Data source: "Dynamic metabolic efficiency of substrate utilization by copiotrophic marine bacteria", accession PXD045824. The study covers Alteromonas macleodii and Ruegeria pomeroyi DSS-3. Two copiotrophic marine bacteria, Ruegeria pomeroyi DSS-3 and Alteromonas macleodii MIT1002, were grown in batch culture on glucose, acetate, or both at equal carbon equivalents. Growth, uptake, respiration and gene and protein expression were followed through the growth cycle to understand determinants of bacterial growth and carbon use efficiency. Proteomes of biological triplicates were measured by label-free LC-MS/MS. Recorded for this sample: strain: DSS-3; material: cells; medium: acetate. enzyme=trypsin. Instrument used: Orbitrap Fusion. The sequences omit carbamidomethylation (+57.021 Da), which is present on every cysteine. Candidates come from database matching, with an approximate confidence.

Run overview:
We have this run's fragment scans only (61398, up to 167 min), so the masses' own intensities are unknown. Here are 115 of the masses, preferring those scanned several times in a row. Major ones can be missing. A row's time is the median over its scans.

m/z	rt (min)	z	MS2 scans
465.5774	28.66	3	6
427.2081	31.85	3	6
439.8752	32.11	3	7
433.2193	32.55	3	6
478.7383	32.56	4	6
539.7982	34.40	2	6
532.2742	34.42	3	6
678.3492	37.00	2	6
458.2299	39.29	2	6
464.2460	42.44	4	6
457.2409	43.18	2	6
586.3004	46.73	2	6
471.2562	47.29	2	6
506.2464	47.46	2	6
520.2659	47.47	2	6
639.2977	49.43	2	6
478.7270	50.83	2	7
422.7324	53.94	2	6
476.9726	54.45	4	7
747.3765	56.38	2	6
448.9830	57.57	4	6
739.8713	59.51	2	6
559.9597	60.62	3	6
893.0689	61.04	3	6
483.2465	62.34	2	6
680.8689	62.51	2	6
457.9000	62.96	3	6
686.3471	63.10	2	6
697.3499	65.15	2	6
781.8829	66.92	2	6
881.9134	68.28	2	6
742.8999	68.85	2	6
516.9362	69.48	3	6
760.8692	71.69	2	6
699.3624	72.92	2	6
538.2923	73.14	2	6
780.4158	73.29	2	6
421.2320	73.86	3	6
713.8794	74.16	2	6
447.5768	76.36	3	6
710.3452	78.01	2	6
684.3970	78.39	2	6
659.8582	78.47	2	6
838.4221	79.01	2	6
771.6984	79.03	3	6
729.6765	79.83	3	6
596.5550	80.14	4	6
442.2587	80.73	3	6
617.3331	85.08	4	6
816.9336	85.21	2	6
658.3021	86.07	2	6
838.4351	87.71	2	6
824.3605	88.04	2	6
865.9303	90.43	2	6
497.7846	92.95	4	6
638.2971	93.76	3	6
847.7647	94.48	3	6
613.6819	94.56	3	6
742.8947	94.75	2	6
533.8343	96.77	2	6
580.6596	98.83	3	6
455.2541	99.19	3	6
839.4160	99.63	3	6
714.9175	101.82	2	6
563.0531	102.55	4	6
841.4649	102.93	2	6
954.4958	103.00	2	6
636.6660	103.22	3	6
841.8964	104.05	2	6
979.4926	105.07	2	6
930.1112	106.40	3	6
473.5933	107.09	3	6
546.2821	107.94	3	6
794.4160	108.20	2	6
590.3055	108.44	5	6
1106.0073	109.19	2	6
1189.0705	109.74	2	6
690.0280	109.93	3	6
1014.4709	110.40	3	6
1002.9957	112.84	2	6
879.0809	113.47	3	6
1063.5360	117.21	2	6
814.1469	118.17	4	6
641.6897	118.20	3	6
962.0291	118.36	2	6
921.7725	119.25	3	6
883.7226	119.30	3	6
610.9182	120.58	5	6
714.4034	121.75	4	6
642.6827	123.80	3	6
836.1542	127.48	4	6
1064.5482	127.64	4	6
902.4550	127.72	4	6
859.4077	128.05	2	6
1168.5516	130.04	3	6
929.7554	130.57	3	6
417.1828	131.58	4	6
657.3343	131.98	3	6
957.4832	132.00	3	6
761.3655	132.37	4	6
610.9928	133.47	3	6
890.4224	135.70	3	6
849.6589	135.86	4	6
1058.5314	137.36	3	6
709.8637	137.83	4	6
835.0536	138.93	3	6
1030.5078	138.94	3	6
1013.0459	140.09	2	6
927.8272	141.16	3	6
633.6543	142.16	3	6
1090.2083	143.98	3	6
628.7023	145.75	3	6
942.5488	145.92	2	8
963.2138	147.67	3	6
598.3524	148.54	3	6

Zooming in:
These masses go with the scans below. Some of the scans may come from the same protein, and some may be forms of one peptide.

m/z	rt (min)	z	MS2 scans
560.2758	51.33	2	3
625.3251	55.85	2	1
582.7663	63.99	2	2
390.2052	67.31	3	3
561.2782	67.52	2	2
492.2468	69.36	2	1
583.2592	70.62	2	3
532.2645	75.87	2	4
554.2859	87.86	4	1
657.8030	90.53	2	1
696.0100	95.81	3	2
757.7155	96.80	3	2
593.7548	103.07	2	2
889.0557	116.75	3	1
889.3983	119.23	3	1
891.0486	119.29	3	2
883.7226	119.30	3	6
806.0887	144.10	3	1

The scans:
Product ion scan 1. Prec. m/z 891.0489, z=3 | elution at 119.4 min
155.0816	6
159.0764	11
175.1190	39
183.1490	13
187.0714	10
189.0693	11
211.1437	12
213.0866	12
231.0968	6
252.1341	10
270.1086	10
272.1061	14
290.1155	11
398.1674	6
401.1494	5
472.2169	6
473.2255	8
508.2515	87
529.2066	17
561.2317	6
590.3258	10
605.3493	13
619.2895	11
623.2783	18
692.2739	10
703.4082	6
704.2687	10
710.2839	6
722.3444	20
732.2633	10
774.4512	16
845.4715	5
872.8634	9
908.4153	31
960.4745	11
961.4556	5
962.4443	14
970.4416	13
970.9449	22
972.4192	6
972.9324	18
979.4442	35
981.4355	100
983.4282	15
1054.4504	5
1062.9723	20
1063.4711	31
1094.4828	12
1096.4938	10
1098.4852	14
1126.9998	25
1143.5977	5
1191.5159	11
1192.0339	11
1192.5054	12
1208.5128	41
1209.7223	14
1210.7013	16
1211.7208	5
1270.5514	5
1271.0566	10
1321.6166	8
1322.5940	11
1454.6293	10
Leading candidate: unidentified

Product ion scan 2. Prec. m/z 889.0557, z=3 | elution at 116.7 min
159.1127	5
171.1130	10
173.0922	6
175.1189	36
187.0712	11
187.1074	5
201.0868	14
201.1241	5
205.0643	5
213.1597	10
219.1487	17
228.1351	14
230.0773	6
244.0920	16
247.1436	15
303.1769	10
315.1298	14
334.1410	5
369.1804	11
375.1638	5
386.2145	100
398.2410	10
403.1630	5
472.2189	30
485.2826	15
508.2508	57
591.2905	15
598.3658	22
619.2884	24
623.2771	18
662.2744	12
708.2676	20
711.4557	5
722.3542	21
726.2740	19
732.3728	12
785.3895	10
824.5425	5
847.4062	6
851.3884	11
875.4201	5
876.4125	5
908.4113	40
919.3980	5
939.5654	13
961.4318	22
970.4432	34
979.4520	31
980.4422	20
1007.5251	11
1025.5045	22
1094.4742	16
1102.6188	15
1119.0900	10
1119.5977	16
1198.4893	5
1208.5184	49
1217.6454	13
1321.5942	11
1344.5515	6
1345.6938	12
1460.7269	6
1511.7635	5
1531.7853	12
Leading candidate: M[+15.9949]GTEGAYPPYNFINDAGEVDGFER (99%)
Interpreted peaks:
175.12 y1
508.25 y4
623.28 y5
851.39 y7
908.41 y8
979.45 y9
1094.47 y10
1208.52 y11
1321.59 y12
970.44 y17^2+
205.06 b2
726.27 b7
1344.55 b12
961.43 y9-H2O
662.27 b7-CH4SO
708.27 b7-H2O
244.09 int(DAG)
334.14 int(GFE)
375.16 int(PYN)
472.22 int(PPYN)
619.29 int(PPYNF)
732.37 int(PPYNFI)

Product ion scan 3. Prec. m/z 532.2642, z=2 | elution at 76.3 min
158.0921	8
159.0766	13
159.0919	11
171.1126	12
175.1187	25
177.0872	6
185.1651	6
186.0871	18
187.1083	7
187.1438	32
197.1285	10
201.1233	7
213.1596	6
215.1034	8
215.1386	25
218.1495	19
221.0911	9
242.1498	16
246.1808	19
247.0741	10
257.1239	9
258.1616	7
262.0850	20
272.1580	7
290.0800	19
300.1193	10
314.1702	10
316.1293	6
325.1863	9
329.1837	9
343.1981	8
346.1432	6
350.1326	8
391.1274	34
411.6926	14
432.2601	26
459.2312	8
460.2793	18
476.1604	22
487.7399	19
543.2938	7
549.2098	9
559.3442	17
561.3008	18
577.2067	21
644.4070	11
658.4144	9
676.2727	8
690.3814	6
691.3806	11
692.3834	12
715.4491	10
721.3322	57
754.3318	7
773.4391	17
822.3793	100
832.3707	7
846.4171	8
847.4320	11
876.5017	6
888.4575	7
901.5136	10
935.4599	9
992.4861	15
Leading candidate: AGLTCEWVK (99%)
Interpreted peaks:
246.18 y2
432.26 y3
561.30 y4
721.33 y5
822.38 y6
411.69 y6^2+
935.46 y7
992.49 y8
242.15 b3
343.20 b4
543.29 y4-H2O
459.23 y7-H2O^2+
487.74 y8-H2O^2+
325.19 b4-H2O
272.16 int(GLT)
391.13 int(TCE)
476.16 int(CEW)
577.21 int(TCEW)
159.09 imm W

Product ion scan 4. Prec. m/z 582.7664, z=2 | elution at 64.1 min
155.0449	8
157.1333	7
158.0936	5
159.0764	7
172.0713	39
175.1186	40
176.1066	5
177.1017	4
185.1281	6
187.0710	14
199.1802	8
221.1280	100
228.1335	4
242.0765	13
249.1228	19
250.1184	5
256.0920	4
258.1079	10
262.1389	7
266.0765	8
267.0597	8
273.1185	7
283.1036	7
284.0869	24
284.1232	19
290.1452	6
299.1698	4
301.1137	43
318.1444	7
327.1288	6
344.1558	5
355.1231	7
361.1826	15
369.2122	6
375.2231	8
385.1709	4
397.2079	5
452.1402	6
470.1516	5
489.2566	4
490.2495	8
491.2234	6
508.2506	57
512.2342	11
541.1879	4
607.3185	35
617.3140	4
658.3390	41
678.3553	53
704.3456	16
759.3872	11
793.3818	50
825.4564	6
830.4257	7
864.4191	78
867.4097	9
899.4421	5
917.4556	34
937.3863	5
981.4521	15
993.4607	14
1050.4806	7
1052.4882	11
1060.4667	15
Leading candidate: NGEADAVFADR (99%)
Interpreted peaks:
175.12 y1
290.15 y2
361.18 y3
508.25 y4
607.32 y5
678.36 y6
793.38 y7
864.42 y8
993.46 y9
1050.48 y10
172.07 b2
301.11 b3
158.09 y1-NH3
344.16 y3-NH3
491.22 y4-NH3
155.04 b2-NH3
283.10 b3-H2O
284.09 b3-NH3
355.12 b4-NH3
470.15 b5-NH3
541.19 b6-NH3
273.12 a3
159.08 int(GE-CO)
187.07 int(GE)
258.11 int(GEA)
Another precursor seems to contribute: TFSATPADIDK, 2+, precursor 583.29. Ions: b2 249.12, y2 262.14, y3 375.22, y4 490.25, y6 658.34, y7 759.39, y8 830.43, y9 917.46

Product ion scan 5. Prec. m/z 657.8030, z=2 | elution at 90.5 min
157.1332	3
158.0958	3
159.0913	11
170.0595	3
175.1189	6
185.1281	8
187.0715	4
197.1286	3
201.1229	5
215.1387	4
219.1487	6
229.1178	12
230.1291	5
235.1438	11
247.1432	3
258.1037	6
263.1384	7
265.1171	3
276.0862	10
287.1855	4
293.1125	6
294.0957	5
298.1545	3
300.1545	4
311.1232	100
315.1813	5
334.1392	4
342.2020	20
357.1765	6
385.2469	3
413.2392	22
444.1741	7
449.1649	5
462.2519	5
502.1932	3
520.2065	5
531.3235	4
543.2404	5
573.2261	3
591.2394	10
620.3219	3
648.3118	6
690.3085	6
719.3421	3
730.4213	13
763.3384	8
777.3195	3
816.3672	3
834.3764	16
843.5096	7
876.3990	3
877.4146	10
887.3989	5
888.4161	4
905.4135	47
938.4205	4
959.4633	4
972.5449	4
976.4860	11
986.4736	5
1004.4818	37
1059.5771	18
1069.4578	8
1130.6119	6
Leading candidate: KWFGEDAAVYE (99%)
Interpreted peaks:
311.12 y2
315.18 b2
462.25 b3
648.31 b5
763.34 b6
834.38 b7
905.41 b8
1004.48 b9
293.11 y2-H2O
298.15 b2-NH3
816.37 b7-H2O
887.40 b8-H2O
986.47 b9-H2O
287.19 a2
620.32 a5
877.41 a8
976.49 a9
187.07 int(GE)
235.14 int(VY-CO)
263.14 int(VY)
334.14 int(FGE)
357.18 int(DAAV)
449.16 int(FGED)
159.09 imm W

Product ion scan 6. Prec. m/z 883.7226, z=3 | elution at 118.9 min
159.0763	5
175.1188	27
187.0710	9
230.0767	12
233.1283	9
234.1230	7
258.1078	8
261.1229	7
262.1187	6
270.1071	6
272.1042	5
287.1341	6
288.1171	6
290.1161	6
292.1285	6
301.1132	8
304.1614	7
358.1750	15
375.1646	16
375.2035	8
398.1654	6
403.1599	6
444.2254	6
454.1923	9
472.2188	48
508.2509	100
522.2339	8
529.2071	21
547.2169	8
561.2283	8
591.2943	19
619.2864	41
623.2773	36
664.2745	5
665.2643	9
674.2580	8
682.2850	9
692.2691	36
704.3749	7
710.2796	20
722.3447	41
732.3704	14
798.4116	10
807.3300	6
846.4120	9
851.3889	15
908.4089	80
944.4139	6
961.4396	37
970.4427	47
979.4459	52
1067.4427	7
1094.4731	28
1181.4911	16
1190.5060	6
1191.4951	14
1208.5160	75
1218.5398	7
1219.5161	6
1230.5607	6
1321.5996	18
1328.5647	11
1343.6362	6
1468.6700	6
Compared with scan 2, this peptide measures about 16.00 Da lighter. Recurring here: that scan's y5, y7, y8, y9, y10, y11, y12 and y17^2+. Moved by the same mass: scan 2's b7 to 710.28, b12 to 1328.56.
Leading candidate: MGTEGAYPPYNFINDAGEVDGFER (99%)
Interpreted peaks:
175.12 y1
304.16 y2
508.25 y4
623.28 y5
722.34 y6
851.39 y7
908.41 y8
979.45 y9
1094.47 y10
1208.52 y11
1321.60 y12
1468.67 y13
970.44 y17^2+
290.12 b3
547.22 b6
710.28 b7
807.33 b8
1067.44 b10
1181.49 b11
1328.56 b12
287.13 y2-NH3
961.44 y9-H2O
1190.51 y11-H2O
1191.50 y11-NH3
272.10 b3-H2O
529.21 b6-H2O
692.27 b7-H2O
262.12 a3
682.29 a7
159.08 int(GT)
187.07 int(EG)
230.08 int(ND)
233.13 int(YP-CO)
258.11 int(EGA)
261.12 int(YP)
270.11 int(GTE-H2O)
288.12 int(GTE)
292.13 int(GAY)
301.11 int(NDA)
358.18 int(YPP)
375.16 int(PYN)
375.20 int(NFI)
472.22 int(PPYN)
522.23 int(PYNF)
619.29 int(PPYNF)
732.37 int(PPYNFI)

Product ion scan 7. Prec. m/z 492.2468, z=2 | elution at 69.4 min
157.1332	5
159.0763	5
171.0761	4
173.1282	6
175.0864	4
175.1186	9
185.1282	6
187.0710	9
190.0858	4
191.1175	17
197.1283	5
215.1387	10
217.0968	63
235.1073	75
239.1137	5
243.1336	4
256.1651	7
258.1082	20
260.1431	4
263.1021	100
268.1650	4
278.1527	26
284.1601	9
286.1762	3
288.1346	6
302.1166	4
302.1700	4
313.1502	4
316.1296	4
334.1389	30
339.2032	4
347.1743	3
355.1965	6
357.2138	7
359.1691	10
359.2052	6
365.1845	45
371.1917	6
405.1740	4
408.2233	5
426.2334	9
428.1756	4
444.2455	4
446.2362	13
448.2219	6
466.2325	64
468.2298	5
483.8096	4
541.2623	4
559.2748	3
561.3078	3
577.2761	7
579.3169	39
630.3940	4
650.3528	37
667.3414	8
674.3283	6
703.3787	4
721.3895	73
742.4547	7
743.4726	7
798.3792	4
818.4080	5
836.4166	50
Leading candidate: FDAAITSMK (99%)
Interpreted peaks:
278.15 y2
365.18 y3
466.23 y4
579.32 y5
650.35 y6
721.39 y7
836.42 y8
263.10 b2
334.14 b3
405.17 b4
260.14 y2-H2O
347.17 y3-H2O
448.22 y4-H2O
561.31 y5-H2O
703.38 y7-H2O
818.41 y8-H2O
316.13 b3-H2O
235.11 a2
157.13 int(AI-CO)
159.08 int(DA-CO)
185.13 int(AI)
187.07 int(DA)
197.13 int(IT-H2O)
215.14 int(IT)
256.17 int(AAI)
258.11 int(DAA)
268.17 int(AIT-H2O)
286.18 int(AIT)
357.21 int(AAIT)
371.19 int(DAAI)
Another precursor seems to contribute: TVTHIDMPMSPSR, 3+, precursor 491.24. Ions: y1 175.12, b3 302.17, y3 359.21, y4 446.24, y5 577.28, b6 667.34, y6 674.33, b7 798.38

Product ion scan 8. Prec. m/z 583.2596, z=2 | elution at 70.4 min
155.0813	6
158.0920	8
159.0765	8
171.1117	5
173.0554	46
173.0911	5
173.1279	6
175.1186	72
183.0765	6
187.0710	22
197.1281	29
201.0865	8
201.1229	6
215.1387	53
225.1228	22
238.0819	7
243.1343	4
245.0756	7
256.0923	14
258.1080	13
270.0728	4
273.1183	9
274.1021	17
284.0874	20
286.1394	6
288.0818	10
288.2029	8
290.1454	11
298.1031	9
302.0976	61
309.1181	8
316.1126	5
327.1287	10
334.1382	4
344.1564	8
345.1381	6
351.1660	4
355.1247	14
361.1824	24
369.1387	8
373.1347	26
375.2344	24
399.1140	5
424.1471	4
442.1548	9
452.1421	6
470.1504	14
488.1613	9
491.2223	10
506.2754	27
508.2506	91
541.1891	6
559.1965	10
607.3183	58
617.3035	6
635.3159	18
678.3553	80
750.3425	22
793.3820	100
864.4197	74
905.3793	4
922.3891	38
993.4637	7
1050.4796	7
Against scan 4, the neutral mass is about 0.99 Da heavier. The peaks in common include scan 4's y3, y4, y5, y6, y7, y8, y9 and y10. Moved by the same mass: scan 4's b2 to 173.06, b3 to 302.10.
Leading candidate: N[+0.9840]GEADAVFADR (99%)
Interpreted peaks:
175.12 y1
290.15 y2
361.18 y3
508.25 y4
607.32 y5
678.36 y6
793.38 y7
864.42 y8
993.46 y9
1050.48 y10
173.06 b2
302.10 b3
373.13 b4
488.16 b5
559.20 b6
158.09 y1-NH3
273.12 y2-NH3
344.16 y3-NH3
491.22 y4-NH3
284.09 b3-H2O
355.12 b4-H2O
470.15 b5-H2O
541.19 b6-H2O
274.10 a3
345.14 a4
159.08 int(GE-CO)
171.11 int(AV)
173.09 int(EA-CO)
183.08 int(EA-H2O)
187.07 int(GE)
201.09 int(EA)
258.11 int(GEA)
286.14 int(DAV)
298.10 int(EAD-H2O)
316.11 int(EAD)
334.14 int(FAD)

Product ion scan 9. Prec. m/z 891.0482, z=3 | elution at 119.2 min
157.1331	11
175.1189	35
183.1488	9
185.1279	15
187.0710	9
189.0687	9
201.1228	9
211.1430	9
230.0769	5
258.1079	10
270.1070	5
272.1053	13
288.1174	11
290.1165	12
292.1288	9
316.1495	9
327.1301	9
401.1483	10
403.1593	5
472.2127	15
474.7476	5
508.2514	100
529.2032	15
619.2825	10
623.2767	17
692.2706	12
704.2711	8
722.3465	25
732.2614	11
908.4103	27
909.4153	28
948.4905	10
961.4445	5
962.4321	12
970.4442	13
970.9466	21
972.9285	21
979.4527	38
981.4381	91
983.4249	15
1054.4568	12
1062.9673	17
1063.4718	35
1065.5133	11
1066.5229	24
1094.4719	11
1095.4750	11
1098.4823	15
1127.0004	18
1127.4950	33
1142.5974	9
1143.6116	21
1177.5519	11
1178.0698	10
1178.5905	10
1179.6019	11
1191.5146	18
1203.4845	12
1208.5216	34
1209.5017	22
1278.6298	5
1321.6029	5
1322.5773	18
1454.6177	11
Leading candidate: not identified

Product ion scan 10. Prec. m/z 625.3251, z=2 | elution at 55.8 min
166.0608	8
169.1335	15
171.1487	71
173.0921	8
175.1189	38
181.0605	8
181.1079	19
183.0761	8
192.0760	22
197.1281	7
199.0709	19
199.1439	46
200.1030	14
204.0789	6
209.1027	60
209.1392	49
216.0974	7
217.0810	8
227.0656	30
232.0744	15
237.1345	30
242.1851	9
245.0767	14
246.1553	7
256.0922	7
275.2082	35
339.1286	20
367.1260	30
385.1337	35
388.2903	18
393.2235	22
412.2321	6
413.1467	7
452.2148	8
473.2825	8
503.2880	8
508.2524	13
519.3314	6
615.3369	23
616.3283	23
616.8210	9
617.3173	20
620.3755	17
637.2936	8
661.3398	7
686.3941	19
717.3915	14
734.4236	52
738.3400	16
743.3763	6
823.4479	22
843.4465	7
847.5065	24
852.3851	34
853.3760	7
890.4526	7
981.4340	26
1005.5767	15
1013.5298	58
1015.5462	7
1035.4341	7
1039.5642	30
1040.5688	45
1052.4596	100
Leading candidate: EDGTLNTMIKK (99%)
Interpreted peaks:
275.21 y2
388.29 y3
519.33 y4
620.38 y5
734.42 y6
847.51 y7
1005.58 y9
503.29 y9^2+
245.08 b2
717.39 y6-NH3
227.07 b2-H2O
385.13 b4-H2O
217.08 a2
Another precursor seems to contribute: VVAENTEDFAR, 2+, precursor 625.80. Ions: y1 175.12, b2 199.14, y2 246.16, y3 393.22, y4 508.25, y5 637.29, y6 738.34, y7 852.39, y9 1052.46

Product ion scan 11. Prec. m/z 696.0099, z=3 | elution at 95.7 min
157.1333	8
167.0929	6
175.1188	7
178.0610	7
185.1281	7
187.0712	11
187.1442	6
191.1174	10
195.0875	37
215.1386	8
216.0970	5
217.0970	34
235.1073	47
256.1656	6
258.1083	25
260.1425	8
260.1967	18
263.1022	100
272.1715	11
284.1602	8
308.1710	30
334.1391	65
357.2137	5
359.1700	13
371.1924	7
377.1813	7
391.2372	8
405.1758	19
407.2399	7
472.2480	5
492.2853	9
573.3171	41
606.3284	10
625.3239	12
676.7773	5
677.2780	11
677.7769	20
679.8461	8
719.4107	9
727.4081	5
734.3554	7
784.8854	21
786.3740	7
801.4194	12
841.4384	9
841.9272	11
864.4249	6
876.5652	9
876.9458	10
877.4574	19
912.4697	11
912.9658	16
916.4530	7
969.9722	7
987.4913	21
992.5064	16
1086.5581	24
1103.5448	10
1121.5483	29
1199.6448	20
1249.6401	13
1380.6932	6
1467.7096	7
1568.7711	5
Relative to scan 7, this peptide measures about 1102.53 Da heavier. Shared peaks include scan 7's b2, b3 and b4. Shifted by that mass: that scan's y2 to 1380.69 (y12 here), y3 to 1467.71 (y13 here), y4 to 1568.77 (y14 here).
Leading candidate: FDAAITSMKEDGTLNTMIK (99%)
Interpreted peaks:
260.20 y2
391.24 y3
492.29 y4
606.33 y5
719.41 y6
992.51 y9
1121.55 y10
1249.64 y11
625.32 y11^2+
1380.69 y12
1467.71 y13
734.36 y13^2+
1568.77 y14
784.89 y14^2+
841.44 y15^2+
876.95 y16^2+
912.47 y17^2+
969.97 y18^2+
263.10 b2
334.14 b3
405.18 b4
1103.54 y10-H2O
235.11 a2
377.18 a4
157.13 int(AI-CO)
185.13 int(AI)
187.07 int(DA)
187.14 int(IT-CO)
215.14 int(IT)
216.10 int(NT)
256.17 int(AAI)
258.11 int(DAA)
260.14 int(MK)
357.21 int(AAIT)
371.19 int(DAAI)
912.97 y17^2+ isotope

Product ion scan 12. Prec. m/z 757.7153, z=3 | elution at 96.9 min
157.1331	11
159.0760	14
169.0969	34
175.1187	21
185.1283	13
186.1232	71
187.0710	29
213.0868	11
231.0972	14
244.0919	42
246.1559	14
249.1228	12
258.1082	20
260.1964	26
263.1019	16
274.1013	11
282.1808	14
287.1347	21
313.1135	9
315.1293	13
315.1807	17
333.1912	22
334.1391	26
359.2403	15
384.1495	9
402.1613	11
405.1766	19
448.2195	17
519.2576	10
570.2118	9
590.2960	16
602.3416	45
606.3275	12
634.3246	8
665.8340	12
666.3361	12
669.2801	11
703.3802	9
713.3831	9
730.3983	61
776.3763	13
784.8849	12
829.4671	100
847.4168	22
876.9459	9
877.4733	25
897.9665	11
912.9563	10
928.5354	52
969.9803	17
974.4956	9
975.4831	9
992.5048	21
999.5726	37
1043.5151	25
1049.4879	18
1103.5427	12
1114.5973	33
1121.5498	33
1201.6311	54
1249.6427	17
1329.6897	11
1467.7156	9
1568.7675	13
Relative to scan 11, this peptide measures about 185.12 Da heavier. Shared peaks include scan 11's y9, y10, y11, y13, y14, y14^2+, y16^2+ and y18^2+. Shifted by that mass: scan 11's b2 to 448.22 (b4 here), b3 to 519.26 (b5 here), b4 to 590.30 (b6 here).
Leading candidate: GKFDAAITSMKEDGTLNTMIK (99%)
Interpreted peaks:
260.20 y2
606.33 y5
877.47 y8
992.50 y9
1121.55 y10
1249.64 y11
1467.72 y13
1568.77 y14
784.88 y14^2+
876.95 y16^2+
969.98 y18^2+
1043.52 y19^2+
186.12 b2
333.19 b3
448.22 b4
519.26 b5
590.30 b6
703.38 b7
974.50 y9-H2O
975.48 y9-NH3
1103.54 y10-H2O
776.38 y14-NH3^2+
169.10 b2-NH3
315.18 b3-H2O
287.13 b6-NH3^2+
258.11 int(DAA)
274.10 int(DGT)
334.14 int(FDA)
405.18 int(FDAA)

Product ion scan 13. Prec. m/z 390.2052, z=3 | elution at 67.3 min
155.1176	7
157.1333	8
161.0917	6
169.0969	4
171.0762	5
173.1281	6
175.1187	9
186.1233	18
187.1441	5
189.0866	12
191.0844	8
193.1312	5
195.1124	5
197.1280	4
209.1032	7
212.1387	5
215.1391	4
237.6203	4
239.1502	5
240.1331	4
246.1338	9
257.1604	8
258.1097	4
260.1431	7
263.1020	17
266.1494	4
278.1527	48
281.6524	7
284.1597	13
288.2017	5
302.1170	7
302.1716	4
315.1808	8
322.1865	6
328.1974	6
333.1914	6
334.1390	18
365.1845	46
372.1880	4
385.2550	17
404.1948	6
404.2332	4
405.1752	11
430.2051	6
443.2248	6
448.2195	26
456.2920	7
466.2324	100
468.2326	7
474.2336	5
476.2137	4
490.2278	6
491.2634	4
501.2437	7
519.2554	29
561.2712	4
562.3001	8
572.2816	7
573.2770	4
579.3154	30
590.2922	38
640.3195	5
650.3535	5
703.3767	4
Compared with scan 7, this peptide measures about 185.11 Da heavier. Recurring here: that scan's y2, y3, y4, y5 and y6. Shifted by that mass: scan 7's b2 to 448.22 (b4 here), b3 to 519.26 (b5 here), b4 to 590.29 (b6 here).
Leading candidate: GKFDAAITSMK (99%)
Interpreted peaks:
278.15 y2
365.18 y3
466.23 y4
579.32 y5
650.35 y6
186.12 b2
333.19 b3
448.22 b4
519.26 b5
590.29 b6
703.38 b7
260.14 y2-H2O
169.10 b2-NH3
315.18 b3-H2O
430.21 b4-H2O
501.24 b5-H2O
572.28 b6-H2O
491.26 a5
562.30 a6
161.09 int(TS-CO)
171.08 int(TS-H2O)
187.14 int(IT-CO)
189.09 int(TS)
197.13 int(IT-H2O)
215.14 int(IT)
258.11 int(DAA)
263.10 int(FD)
284.16 int(ITS-H2O)
302.17 int(ITS)
334.14 int(FDA)
405.18 int(FDAA)

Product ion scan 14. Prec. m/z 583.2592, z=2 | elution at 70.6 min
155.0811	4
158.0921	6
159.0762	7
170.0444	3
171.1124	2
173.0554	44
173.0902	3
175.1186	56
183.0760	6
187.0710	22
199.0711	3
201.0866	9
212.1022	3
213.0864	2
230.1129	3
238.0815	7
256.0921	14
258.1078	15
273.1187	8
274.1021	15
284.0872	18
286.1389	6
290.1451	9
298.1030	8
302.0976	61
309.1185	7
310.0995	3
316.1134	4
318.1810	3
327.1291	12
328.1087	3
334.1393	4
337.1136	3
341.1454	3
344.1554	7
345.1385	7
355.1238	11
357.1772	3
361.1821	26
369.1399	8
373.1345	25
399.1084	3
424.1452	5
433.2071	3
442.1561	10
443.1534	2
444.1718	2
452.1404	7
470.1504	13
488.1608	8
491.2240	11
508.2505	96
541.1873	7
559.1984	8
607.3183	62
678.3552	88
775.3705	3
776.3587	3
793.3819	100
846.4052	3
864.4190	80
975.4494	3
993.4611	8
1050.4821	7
Same precursor as scan 8 and at about the same time. The peaks in common include scan 8's y3, y4, y5, y6, y7, y8, y9 and y10.
Leading candidate: N[+0.9840]GEADAVFADR (99%)
Interpreted peaks:
175.12 y1
290.15 y2
361.18 y3
508.25 y4
607.32 y5
678.36 y6
793.38 y7
864.42 y8
993.46 y9
1050.48 y10
173.06 b2
302.10 b3
373.13 b4
488.16 b5
559.20 b6
158.09 y1-NH3
273.12 y2-NH3
344.16 y3-NH3
491.22 y4-NH3
775.37 y7-H2O
776.36 y7-NH3
846.41 y8-H2O
975.45 y9-H2O
284.09 b3-H2O
355.12 b4-H2O
470.15 b5-H2O
541.19 b6-H2O
274.10 a3
345.14 a4
159.08 int(GE-CO)
171.11 int(AV)
173.09 int(EA-CO)
183.08 int(EA-H2O)
187.07 int(GE)
201.09 int(EA)
258.11 int(GEA)
286.14 int(DAV)
298.10 int(EAD-H2O)
316.11 int(EAD)
318.18 int(AVF)
334.14 int(FAD)
357.18 int(ADAV)
433.21 int(DAVF)

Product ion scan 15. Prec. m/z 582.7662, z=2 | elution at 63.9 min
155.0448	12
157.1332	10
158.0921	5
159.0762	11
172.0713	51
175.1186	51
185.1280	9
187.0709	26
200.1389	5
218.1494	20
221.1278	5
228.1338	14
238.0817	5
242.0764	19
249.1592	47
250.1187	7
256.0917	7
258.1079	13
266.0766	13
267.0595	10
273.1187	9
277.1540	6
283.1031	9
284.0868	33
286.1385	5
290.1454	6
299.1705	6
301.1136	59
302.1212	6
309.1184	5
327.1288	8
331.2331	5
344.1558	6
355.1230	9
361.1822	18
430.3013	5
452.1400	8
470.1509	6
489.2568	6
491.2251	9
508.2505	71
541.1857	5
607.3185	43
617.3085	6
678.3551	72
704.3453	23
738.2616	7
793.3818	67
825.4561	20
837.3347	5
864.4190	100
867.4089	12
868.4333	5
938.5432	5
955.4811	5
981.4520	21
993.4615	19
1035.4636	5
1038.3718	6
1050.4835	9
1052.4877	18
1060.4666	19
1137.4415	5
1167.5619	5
Same precursor as scan 4 and at about the same time. Recurring here: that scan's y3, y4, y5, y6, y7, y8, y9 and y10.
Leading candidate: NGEADAVFADR (99%)
Interpreted peaks:
175.12 y1
290.15 y2
361.18 y3
508.25 y4
607.32 y5
678.36 y6
793.38 y7
864.42 y8
993.46 y9
1050.48 y10
172.07 b2
301.11 b3
158.09 y1-NH3
344.16 y3-NH3
491.23 y4-NH3
155.04 b2-NH3
283.10 b3-H2O
284.09 b3-NH3
355.12 b4-NH3
470.15 b5-NH3
541.19 b6-NH3
273.12 a3
159.08 int(GE-CO)
187.07 int(GE)
258.11 int(GEA)
286.14 int(DAV)
Another precursor seems to contribute: YLGENPDSHDADVIAK, 3+, precursor 581.94. Ions: y2 218.15, b2 277.15, y3 331.23, y4 430.30, y9 955.48, y11 1167.56

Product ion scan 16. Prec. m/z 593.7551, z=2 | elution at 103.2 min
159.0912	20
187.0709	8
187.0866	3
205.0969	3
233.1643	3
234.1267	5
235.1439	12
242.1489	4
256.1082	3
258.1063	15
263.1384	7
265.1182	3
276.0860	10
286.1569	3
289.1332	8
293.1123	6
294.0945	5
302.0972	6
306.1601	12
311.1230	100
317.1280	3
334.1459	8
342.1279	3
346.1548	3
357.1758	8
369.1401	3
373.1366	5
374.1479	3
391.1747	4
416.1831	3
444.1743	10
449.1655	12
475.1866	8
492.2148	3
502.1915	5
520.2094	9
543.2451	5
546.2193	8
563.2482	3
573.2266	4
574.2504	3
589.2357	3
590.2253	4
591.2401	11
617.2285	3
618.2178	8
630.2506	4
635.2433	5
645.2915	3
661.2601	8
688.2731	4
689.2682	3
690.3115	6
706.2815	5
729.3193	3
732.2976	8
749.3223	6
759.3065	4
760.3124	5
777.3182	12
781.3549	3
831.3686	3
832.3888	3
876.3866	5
Against scan 5, this peptide measures about 128.10 Da lighter. The peaks in common include scan 5's y2. Moved by the same mass: that scan's b6 to 635.24 (b5 here), b7 to 706.28 (b6 here), b8 to 777.32 (b7 here), b9 to 876.39 (b8 here).
Leading candidate: WFGEDAAVYE (99%)
Interpreted peaks:
311.12 y2
391.17 b3
635.24 b5
706.28 b6
777.32 b7
876.39 b8
293.11 y2-H2O
617.23 b5-H2O
688.27 b6-H2O
759.31 b7-H2O
306.16 a2
749.32 a7
187.07 int(GE)
205.10 int(FG)
235.14 int(VY-CO)
242.15 int(AAV)
258.11 int(DAA)
263.14 int(VY)
302.10 int(GED)
357.18 int(DAAV)
373.14 int(GEDA)
449.17 int(FGED)
159.09 imm W

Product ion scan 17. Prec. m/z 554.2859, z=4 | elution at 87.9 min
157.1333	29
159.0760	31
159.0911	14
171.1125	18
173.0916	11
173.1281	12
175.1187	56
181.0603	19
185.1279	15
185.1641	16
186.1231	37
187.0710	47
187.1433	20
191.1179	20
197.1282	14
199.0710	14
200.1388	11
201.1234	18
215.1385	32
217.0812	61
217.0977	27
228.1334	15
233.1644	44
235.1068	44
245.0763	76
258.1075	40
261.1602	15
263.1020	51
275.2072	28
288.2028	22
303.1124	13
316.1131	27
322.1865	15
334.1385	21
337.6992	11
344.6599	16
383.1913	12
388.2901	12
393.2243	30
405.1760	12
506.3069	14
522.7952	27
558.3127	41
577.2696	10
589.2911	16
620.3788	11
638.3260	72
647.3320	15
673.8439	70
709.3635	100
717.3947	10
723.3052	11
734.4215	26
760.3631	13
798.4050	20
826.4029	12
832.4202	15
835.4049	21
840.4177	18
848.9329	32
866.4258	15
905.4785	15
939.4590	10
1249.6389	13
Compared with scan 11, the neutral mass is about 128.11 Da heavier. The peaks in common include scan 11's b2, b3 and b4. Shifted by that mass, divided by the ion's charge: scan 11's y4 to 620.38 (y5 here), y5 to 734.42 (y6 here), y10 to 1249.64 (y11 here), y13^2+ to 798.41 (y14^2+ here), y14^2+ to 848.93 (y15^2+ here).
Leading candidate: FDAAITSMKEDGTLNTMIKK (99%)
Interpreted peaks:
275.21 y2
388.29 y3
620.38 y5
734.42 y6
1249.64 y11
798.41 y14^2+
848.93 y15^2+
905.48 y16^2+
263.10 b2
334.14 b3
405.18 b4
717.39 y6-NH3
840.42 y15-NH3^2+
235.11 a2

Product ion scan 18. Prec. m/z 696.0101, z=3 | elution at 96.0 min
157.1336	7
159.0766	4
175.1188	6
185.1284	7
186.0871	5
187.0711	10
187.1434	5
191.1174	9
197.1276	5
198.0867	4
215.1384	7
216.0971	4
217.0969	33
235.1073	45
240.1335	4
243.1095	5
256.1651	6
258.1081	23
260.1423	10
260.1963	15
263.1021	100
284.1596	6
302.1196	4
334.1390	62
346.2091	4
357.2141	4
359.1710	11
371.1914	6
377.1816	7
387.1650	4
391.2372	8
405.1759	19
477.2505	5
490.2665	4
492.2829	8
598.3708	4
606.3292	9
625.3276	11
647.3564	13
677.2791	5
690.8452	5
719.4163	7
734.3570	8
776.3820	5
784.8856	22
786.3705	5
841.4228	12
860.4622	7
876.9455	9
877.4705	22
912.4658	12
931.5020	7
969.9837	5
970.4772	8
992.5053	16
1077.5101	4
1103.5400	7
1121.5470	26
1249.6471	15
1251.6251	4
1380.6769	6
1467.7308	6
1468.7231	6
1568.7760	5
The same precursor as scan 11 and at about the same time. The peaks in common include scan 11's y13, y13^2+, y14, y14^2+, y15^2+, y16^2+, y17^2+ and y18^2+.
Leading candidate: FDAAITSMKEDGTLNTMIK (99%)
Interpreted peaks:
260.20 y2
391.24 y3
492.28 y4
606.33 y5
719.42 y6
877.47 y8
992.51 y9
1121.55 y10
1249.65 y11
625.33 y11^2+
1380.68 y12
690.85 y12^2+
1467.73 y13
734.36 y13^2+
1568.78 y14
784.89 y14^2+
841.42 y15^2+
876.95 y16^2+
912.47 y17^2+
969.98 y18^2+
263.10 b2
334.14 b3
405.18 b4
860.46 y8-NH3
1103.54 y10-H2O
776.38 y14-NH3^2+
387.17 b4-H2O
235.11 a2
377.18 a4
157.13 int(AI-CO)
159.08 int(GT)
185.13 int(AI)
187.07 int(DA)
187.14 int(IT-CO)
197.13 int(IT-H2O)
198.09 int(NT-H2O)
215.14 int(IT)
216.10 int(NT)
256.17 int(AAI)
258.11 int(DAA)
260.14 int(MK)
357.21 int(AAIT)
371.19 int(DAAI)
970.48 y18^2+ isotope
1468.72 y13 isotope
Another precursor seems to contribute: ANGALDVTTAGSVANVGLMAQK, 3+, precursor 696.70. Ions: b2 186.09, b3 243.11, y3 346.21, y4 477.25, y6 647.36, y9 931.50

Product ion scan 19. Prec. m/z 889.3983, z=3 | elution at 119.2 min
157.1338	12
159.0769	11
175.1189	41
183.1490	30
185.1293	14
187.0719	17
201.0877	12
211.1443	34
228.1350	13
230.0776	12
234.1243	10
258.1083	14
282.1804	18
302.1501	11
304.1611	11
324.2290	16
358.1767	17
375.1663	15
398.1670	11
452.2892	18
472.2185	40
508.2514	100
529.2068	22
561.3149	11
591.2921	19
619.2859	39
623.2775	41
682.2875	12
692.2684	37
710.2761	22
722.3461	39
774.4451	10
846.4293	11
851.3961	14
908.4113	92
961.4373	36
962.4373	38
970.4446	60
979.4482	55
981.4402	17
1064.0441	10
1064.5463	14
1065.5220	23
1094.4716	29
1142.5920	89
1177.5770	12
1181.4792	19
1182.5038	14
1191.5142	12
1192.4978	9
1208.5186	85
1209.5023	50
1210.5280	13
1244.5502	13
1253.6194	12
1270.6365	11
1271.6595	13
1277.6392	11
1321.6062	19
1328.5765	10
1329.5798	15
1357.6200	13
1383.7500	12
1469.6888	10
Leading candidate: M[+15.9949]GTEGAYPPYNFINDAGEVDGFER as its M+1 isotope (45%); MGTEGAYP[+15.9949]PYNFINDAGEVDGFER as its M+1 isotope (20%); MGTEGAYPP[+15.9949]YNFINDAGEVDGFER as its M+1 isotope (20%)
Interpreted peaks (first sequence):
175.12 y1
304.16 y2
508.25 y4
623.28 y5
722.35 y6
851.40 y7
908.41 y8
979.45 y9
1094.47 y10
1208.52 y11
1321.61 y12
970.44 y17^2+
961.44 y9-H2O
159.08 int(GT)
187.07 int(EG)
228.14 int(IN)
230.08 int(ND)
258.11 int(EGA)
358.18 int(YPP)
375.17 int(PYN)
472.22 int(PPYN)
619.29 int(PPYNF)
962.44 y9-H2O isotope

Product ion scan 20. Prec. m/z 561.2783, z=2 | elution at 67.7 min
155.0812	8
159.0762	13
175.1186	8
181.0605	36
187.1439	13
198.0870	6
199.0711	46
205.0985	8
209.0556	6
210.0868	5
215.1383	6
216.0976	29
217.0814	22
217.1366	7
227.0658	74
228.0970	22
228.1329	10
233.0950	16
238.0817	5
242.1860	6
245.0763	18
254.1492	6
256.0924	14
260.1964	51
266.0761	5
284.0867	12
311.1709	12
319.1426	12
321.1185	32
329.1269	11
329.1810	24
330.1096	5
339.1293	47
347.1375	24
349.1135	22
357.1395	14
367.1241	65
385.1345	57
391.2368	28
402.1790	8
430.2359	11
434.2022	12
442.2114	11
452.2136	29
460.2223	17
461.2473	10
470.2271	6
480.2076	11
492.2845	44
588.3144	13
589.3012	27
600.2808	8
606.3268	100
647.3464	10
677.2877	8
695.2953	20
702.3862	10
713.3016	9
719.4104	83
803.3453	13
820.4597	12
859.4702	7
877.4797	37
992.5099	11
Against scan 10, the neutral mass is about 128.09 Da lighter. Recurring here: that scan's b2. Moved by the same mass: scan 10's y3 to 260.20 (y2 here), y4 to 391.24 (y3 here), y5 to 492.28 (y4 here), y6 to 606.33 (y5 here), y7 to 719.41 (y6 here).
Leading candidate: EDGTLNTMIK (99%)
Interpreted peaks:
260.20 y2
391.24 y3
492.28 y4
606.33 y5
719.41 y6
820.46 y7
877.48 y8
992.51 y9
245.08 b2
242.19 y2-H2O
588.31 y5-H2O
589.30 y5-NH3
702.39 y6-NH3
859.47 y8-H2O
430.24 y8-H2O^2+
227.07 b2-H2O
284.09 b3-H2O
385.13 b4-H2O
217.08 a2
159.08 int(GT)
187.14 int(TL-CO)
198.09 int(NT-H2O)
205.10 int(TM-CO)
215.14 int(TL)
216.10 int(NT)
228.13 int(LN)
233.10 int(TM)
311.17 int(TLN-H2O)
329.13 int(NTM-H2O)
329.18 int(TLN)
347.14 int(NTM)
460.22 int(LNTM)

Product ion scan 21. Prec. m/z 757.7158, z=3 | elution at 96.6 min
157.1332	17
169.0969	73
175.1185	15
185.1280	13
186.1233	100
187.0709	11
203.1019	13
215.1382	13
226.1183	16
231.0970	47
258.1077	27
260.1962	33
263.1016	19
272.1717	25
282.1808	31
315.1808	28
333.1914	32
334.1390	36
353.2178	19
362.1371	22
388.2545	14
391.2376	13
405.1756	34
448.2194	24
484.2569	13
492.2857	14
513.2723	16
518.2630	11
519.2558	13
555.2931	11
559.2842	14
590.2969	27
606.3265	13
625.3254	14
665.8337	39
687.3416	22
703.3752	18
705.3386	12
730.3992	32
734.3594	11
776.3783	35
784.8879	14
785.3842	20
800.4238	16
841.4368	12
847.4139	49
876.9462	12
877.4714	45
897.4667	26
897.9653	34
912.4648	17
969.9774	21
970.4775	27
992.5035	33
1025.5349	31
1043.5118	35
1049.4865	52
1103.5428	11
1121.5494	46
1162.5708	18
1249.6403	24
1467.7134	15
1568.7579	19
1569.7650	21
Same precursor as scan 12 and at about the same time. Recurring here: scan 12's y10, y11, y13, y14, y14^2+, y16^2+, y18^2+ and y19^2+.
Leading candidate: GKFDAAITSMKEDGTLNTMIK (99%)
Interpreted peaks:
260.20 y2
391.24 y3
492.29 y4
606.33 y5
877.47 y8
992.50 y9
1121.55 y10
1249.64 y11
625.33 y11^2+
1467.71 y13
734.36 y13^2+
1568.76 y14
784.89 y14^2+
876.95 y16^2+
912.46 y17^2+
969.98 y18^2+
1043.51 y19^2+
186.12 b2
333.19 b3
448.22 b4
519.26 b5
590.30 b6
703.38 b7
1103.54 y10-H2O
776.38 y14-NH3^2+
169.10 b2-NH3
315.18 b3-H2O
157.13 int(AI-CO)
185.13 int(AI)
187.07 int(DA)
215.14 int(IT)
258.11 int(DAA)
263.10 int(FD)
334.14 int(FDA)
405.18 int(FDAA)
785.38 y14^2+ isotope
970.48 y18^2+ isotope
1569.77 y14 isotope

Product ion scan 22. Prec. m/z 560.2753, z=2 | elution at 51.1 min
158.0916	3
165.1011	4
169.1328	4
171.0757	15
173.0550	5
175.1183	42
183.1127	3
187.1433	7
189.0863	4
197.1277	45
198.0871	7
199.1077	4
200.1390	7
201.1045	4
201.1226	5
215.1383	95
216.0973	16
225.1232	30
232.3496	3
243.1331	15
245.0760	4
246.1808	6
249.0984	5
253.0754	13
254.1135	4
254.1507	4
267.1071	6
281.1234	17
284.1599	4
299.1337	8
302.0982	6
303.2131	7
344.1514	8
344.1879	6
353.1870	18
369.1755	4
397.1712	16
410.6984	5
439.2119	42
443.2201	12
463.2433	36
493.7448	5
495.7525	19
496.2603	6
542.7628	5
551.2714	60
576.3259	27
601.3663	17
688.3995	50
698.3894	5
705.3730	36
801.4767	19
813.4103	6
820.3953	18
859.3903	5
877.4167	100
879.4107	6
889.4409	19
Leading candidate: ELGDELCKR (99%)
Interpreted peaks:
175.12 y1
303.21 y2
463.24 y3
576.33 y4
705.37 y5
353.19 y5^2+
820.40 y6
410.70 y6^2+
877.42 y7
439.21 y7^2+
495.75 y8^2+
243.13 b2
158.09 y1-NH3
225.12 b2-H2O
397.17 b4-H2O
215.14 a2
551.27 precursor-H2O^2+
173.06 int(GD)
245.08 int(DE)
302.10 int(GDE)

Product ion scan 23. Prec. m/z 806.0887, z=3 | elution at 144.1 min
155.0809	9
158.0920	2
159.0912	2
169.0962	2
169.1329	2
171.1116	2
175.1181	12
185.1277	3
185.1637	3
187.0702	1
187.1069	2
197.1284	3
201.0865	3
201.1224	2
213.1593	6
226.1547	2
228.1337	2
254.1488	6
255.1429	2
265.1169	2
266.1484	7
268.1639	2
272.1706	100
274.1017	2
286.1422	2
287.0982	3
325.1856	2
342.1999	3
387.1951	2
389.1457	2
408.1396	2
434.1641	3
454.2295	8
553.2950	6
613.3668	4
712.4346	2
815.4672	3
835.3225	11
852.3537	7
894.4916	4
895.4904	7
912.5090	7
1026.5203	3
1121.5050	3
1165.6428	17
Leading candidate: no peptide assigned

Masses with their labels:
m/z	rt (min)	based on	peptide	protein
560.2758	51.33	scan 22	ELGDELCKR	His/Glu/Gln/Arg/opine family ABC transporter, periplasmic His/Glu/Gln/Arg/opine family-binding protein (Q5LTV6)
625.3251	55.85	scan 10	EDGTLNTMIKK	His/Glu/Gln/Arg/opine family ABC transporter, periplasmic His/Glu/Gln/Arg/opine family-binding protein (Q5LTV6)
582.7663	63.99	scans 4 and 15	NGEADAVFADR	His/Glu/Gln/Arg/opine family ABC transporter, periplasmic His/Glu/Gln/Arg/opine family-binding protein (Q5LTV6)
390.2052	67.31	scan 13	GKFDAAITSMK	His/Glu/Gln/Arg/opine family ABC transporter, periplasmic His/Glu/Gln/Arg/opine family-binding protein (Q5LTV6)
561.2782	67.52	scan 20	EDGTLNTMIK	His/Glu/Gln/Arg/opine family ABC transporter, periplasmic His/Glu/Gln/Arg/opine family-binding protein (Q5LTV6)
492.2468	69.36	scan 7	FDAAITSMK	His/Glu/Gln/Arg/opine family ABC transporter, periplasmic His/Glu/Gln/Arg/opine family-binding protein (Q5LTV6)
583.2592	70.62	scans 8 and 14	N[+0.9840]GEADAVFADR	His/Glu/Gln/Arg/opine family ABC transporter, periplasmic His/Glu/Gln/Arg/opine family-binding protein (Q5LTV6)
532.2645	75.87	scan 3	AGLTCEWVK	His/Glu/Gln/Arg/opine family ABC transporter, periplasmic His/Glu/Gln/Arg/opine family-binding protein (Q5LTV6)
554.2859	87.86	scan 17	FDAAITSMKEDGTLNTMIKK	His/Glu/Gln/Arg/opine family ABC transporter, periplasmic His/Glu/Gln/Arg/opine family-binding protein (Q5LTV6)
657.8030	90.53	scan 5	KWFGEDAAVYE	His/Glu/Gln/Arg/opine family ABC transporter, periplasmic His/Glu/Gln/Arg/opine family-binding protein (Q5LTV6)
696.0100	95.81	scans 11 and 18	FDAAITSMKEDGTLNTMIK	His/Glu/Gln/Arg/opine family ABC transporter, periplasmic His/Glu/Gln/Arg/opine family-binding protein (Q5LTV6)
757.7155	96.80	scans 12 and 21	GKFDAAITSMKEDGTLNTMIK	His/Glu/Gln/Arg/opine family ABC transporter, periplasmic His/Glu/Gln/Arg/opine family-binding protein (Q5LTV6)
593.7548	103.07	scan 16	WFGEDAAVYE	His/Glu/Gln/Arg/opine family ABC transporter, periplasmic His/Glu/Gln/Arg/opine family-binding protein (Q5LTV6)
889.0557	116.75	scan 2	M[+15.9949]GTEGAYPPYNFINDAGEVDGFER	His/Glu/Gln/Arg/opine family ABC transporter, periplasmic His/Glu/Gln/Arg/opine family-binding protein (Q5LTV6)
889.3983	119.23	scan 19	M[+15.9949]GTEGAYPPYNFINDAGEVDGFER as its M+1 isotope (site uncertain)	His/Glu/Gln/Arg/opine family ABC transporter, periplasmic His/Glu/Gln/Arg/opine family-binding protein (Q5LTV6)
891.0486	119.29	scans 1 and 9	no label	-
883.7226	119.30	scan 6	MGTEGAYPPYNFINDAGEVDGFER	His/Glu/Gln/Arg/opine family ABC transporter, periplasmic His/Glu/Gln/Arg/opine family-binding protein (Q5LTV6)
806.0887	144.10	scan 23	no label	-

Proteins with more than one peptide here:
- Scans 2, 3, 4, 5, 6, 7, 8, 10, 11, 12, 13, 14, 15, 16, 17, 18, 19, 20, 21 and 22: 13 peptides of His/Glu/Gln/Arg/opine family ABC transporter, periplasmic His/Glu/Gln/Arg/opine family-binding protein (SPO1306, Q5LTV6). These scans cover residues 55-96, 189-199 and 239-270 of its 270 residues.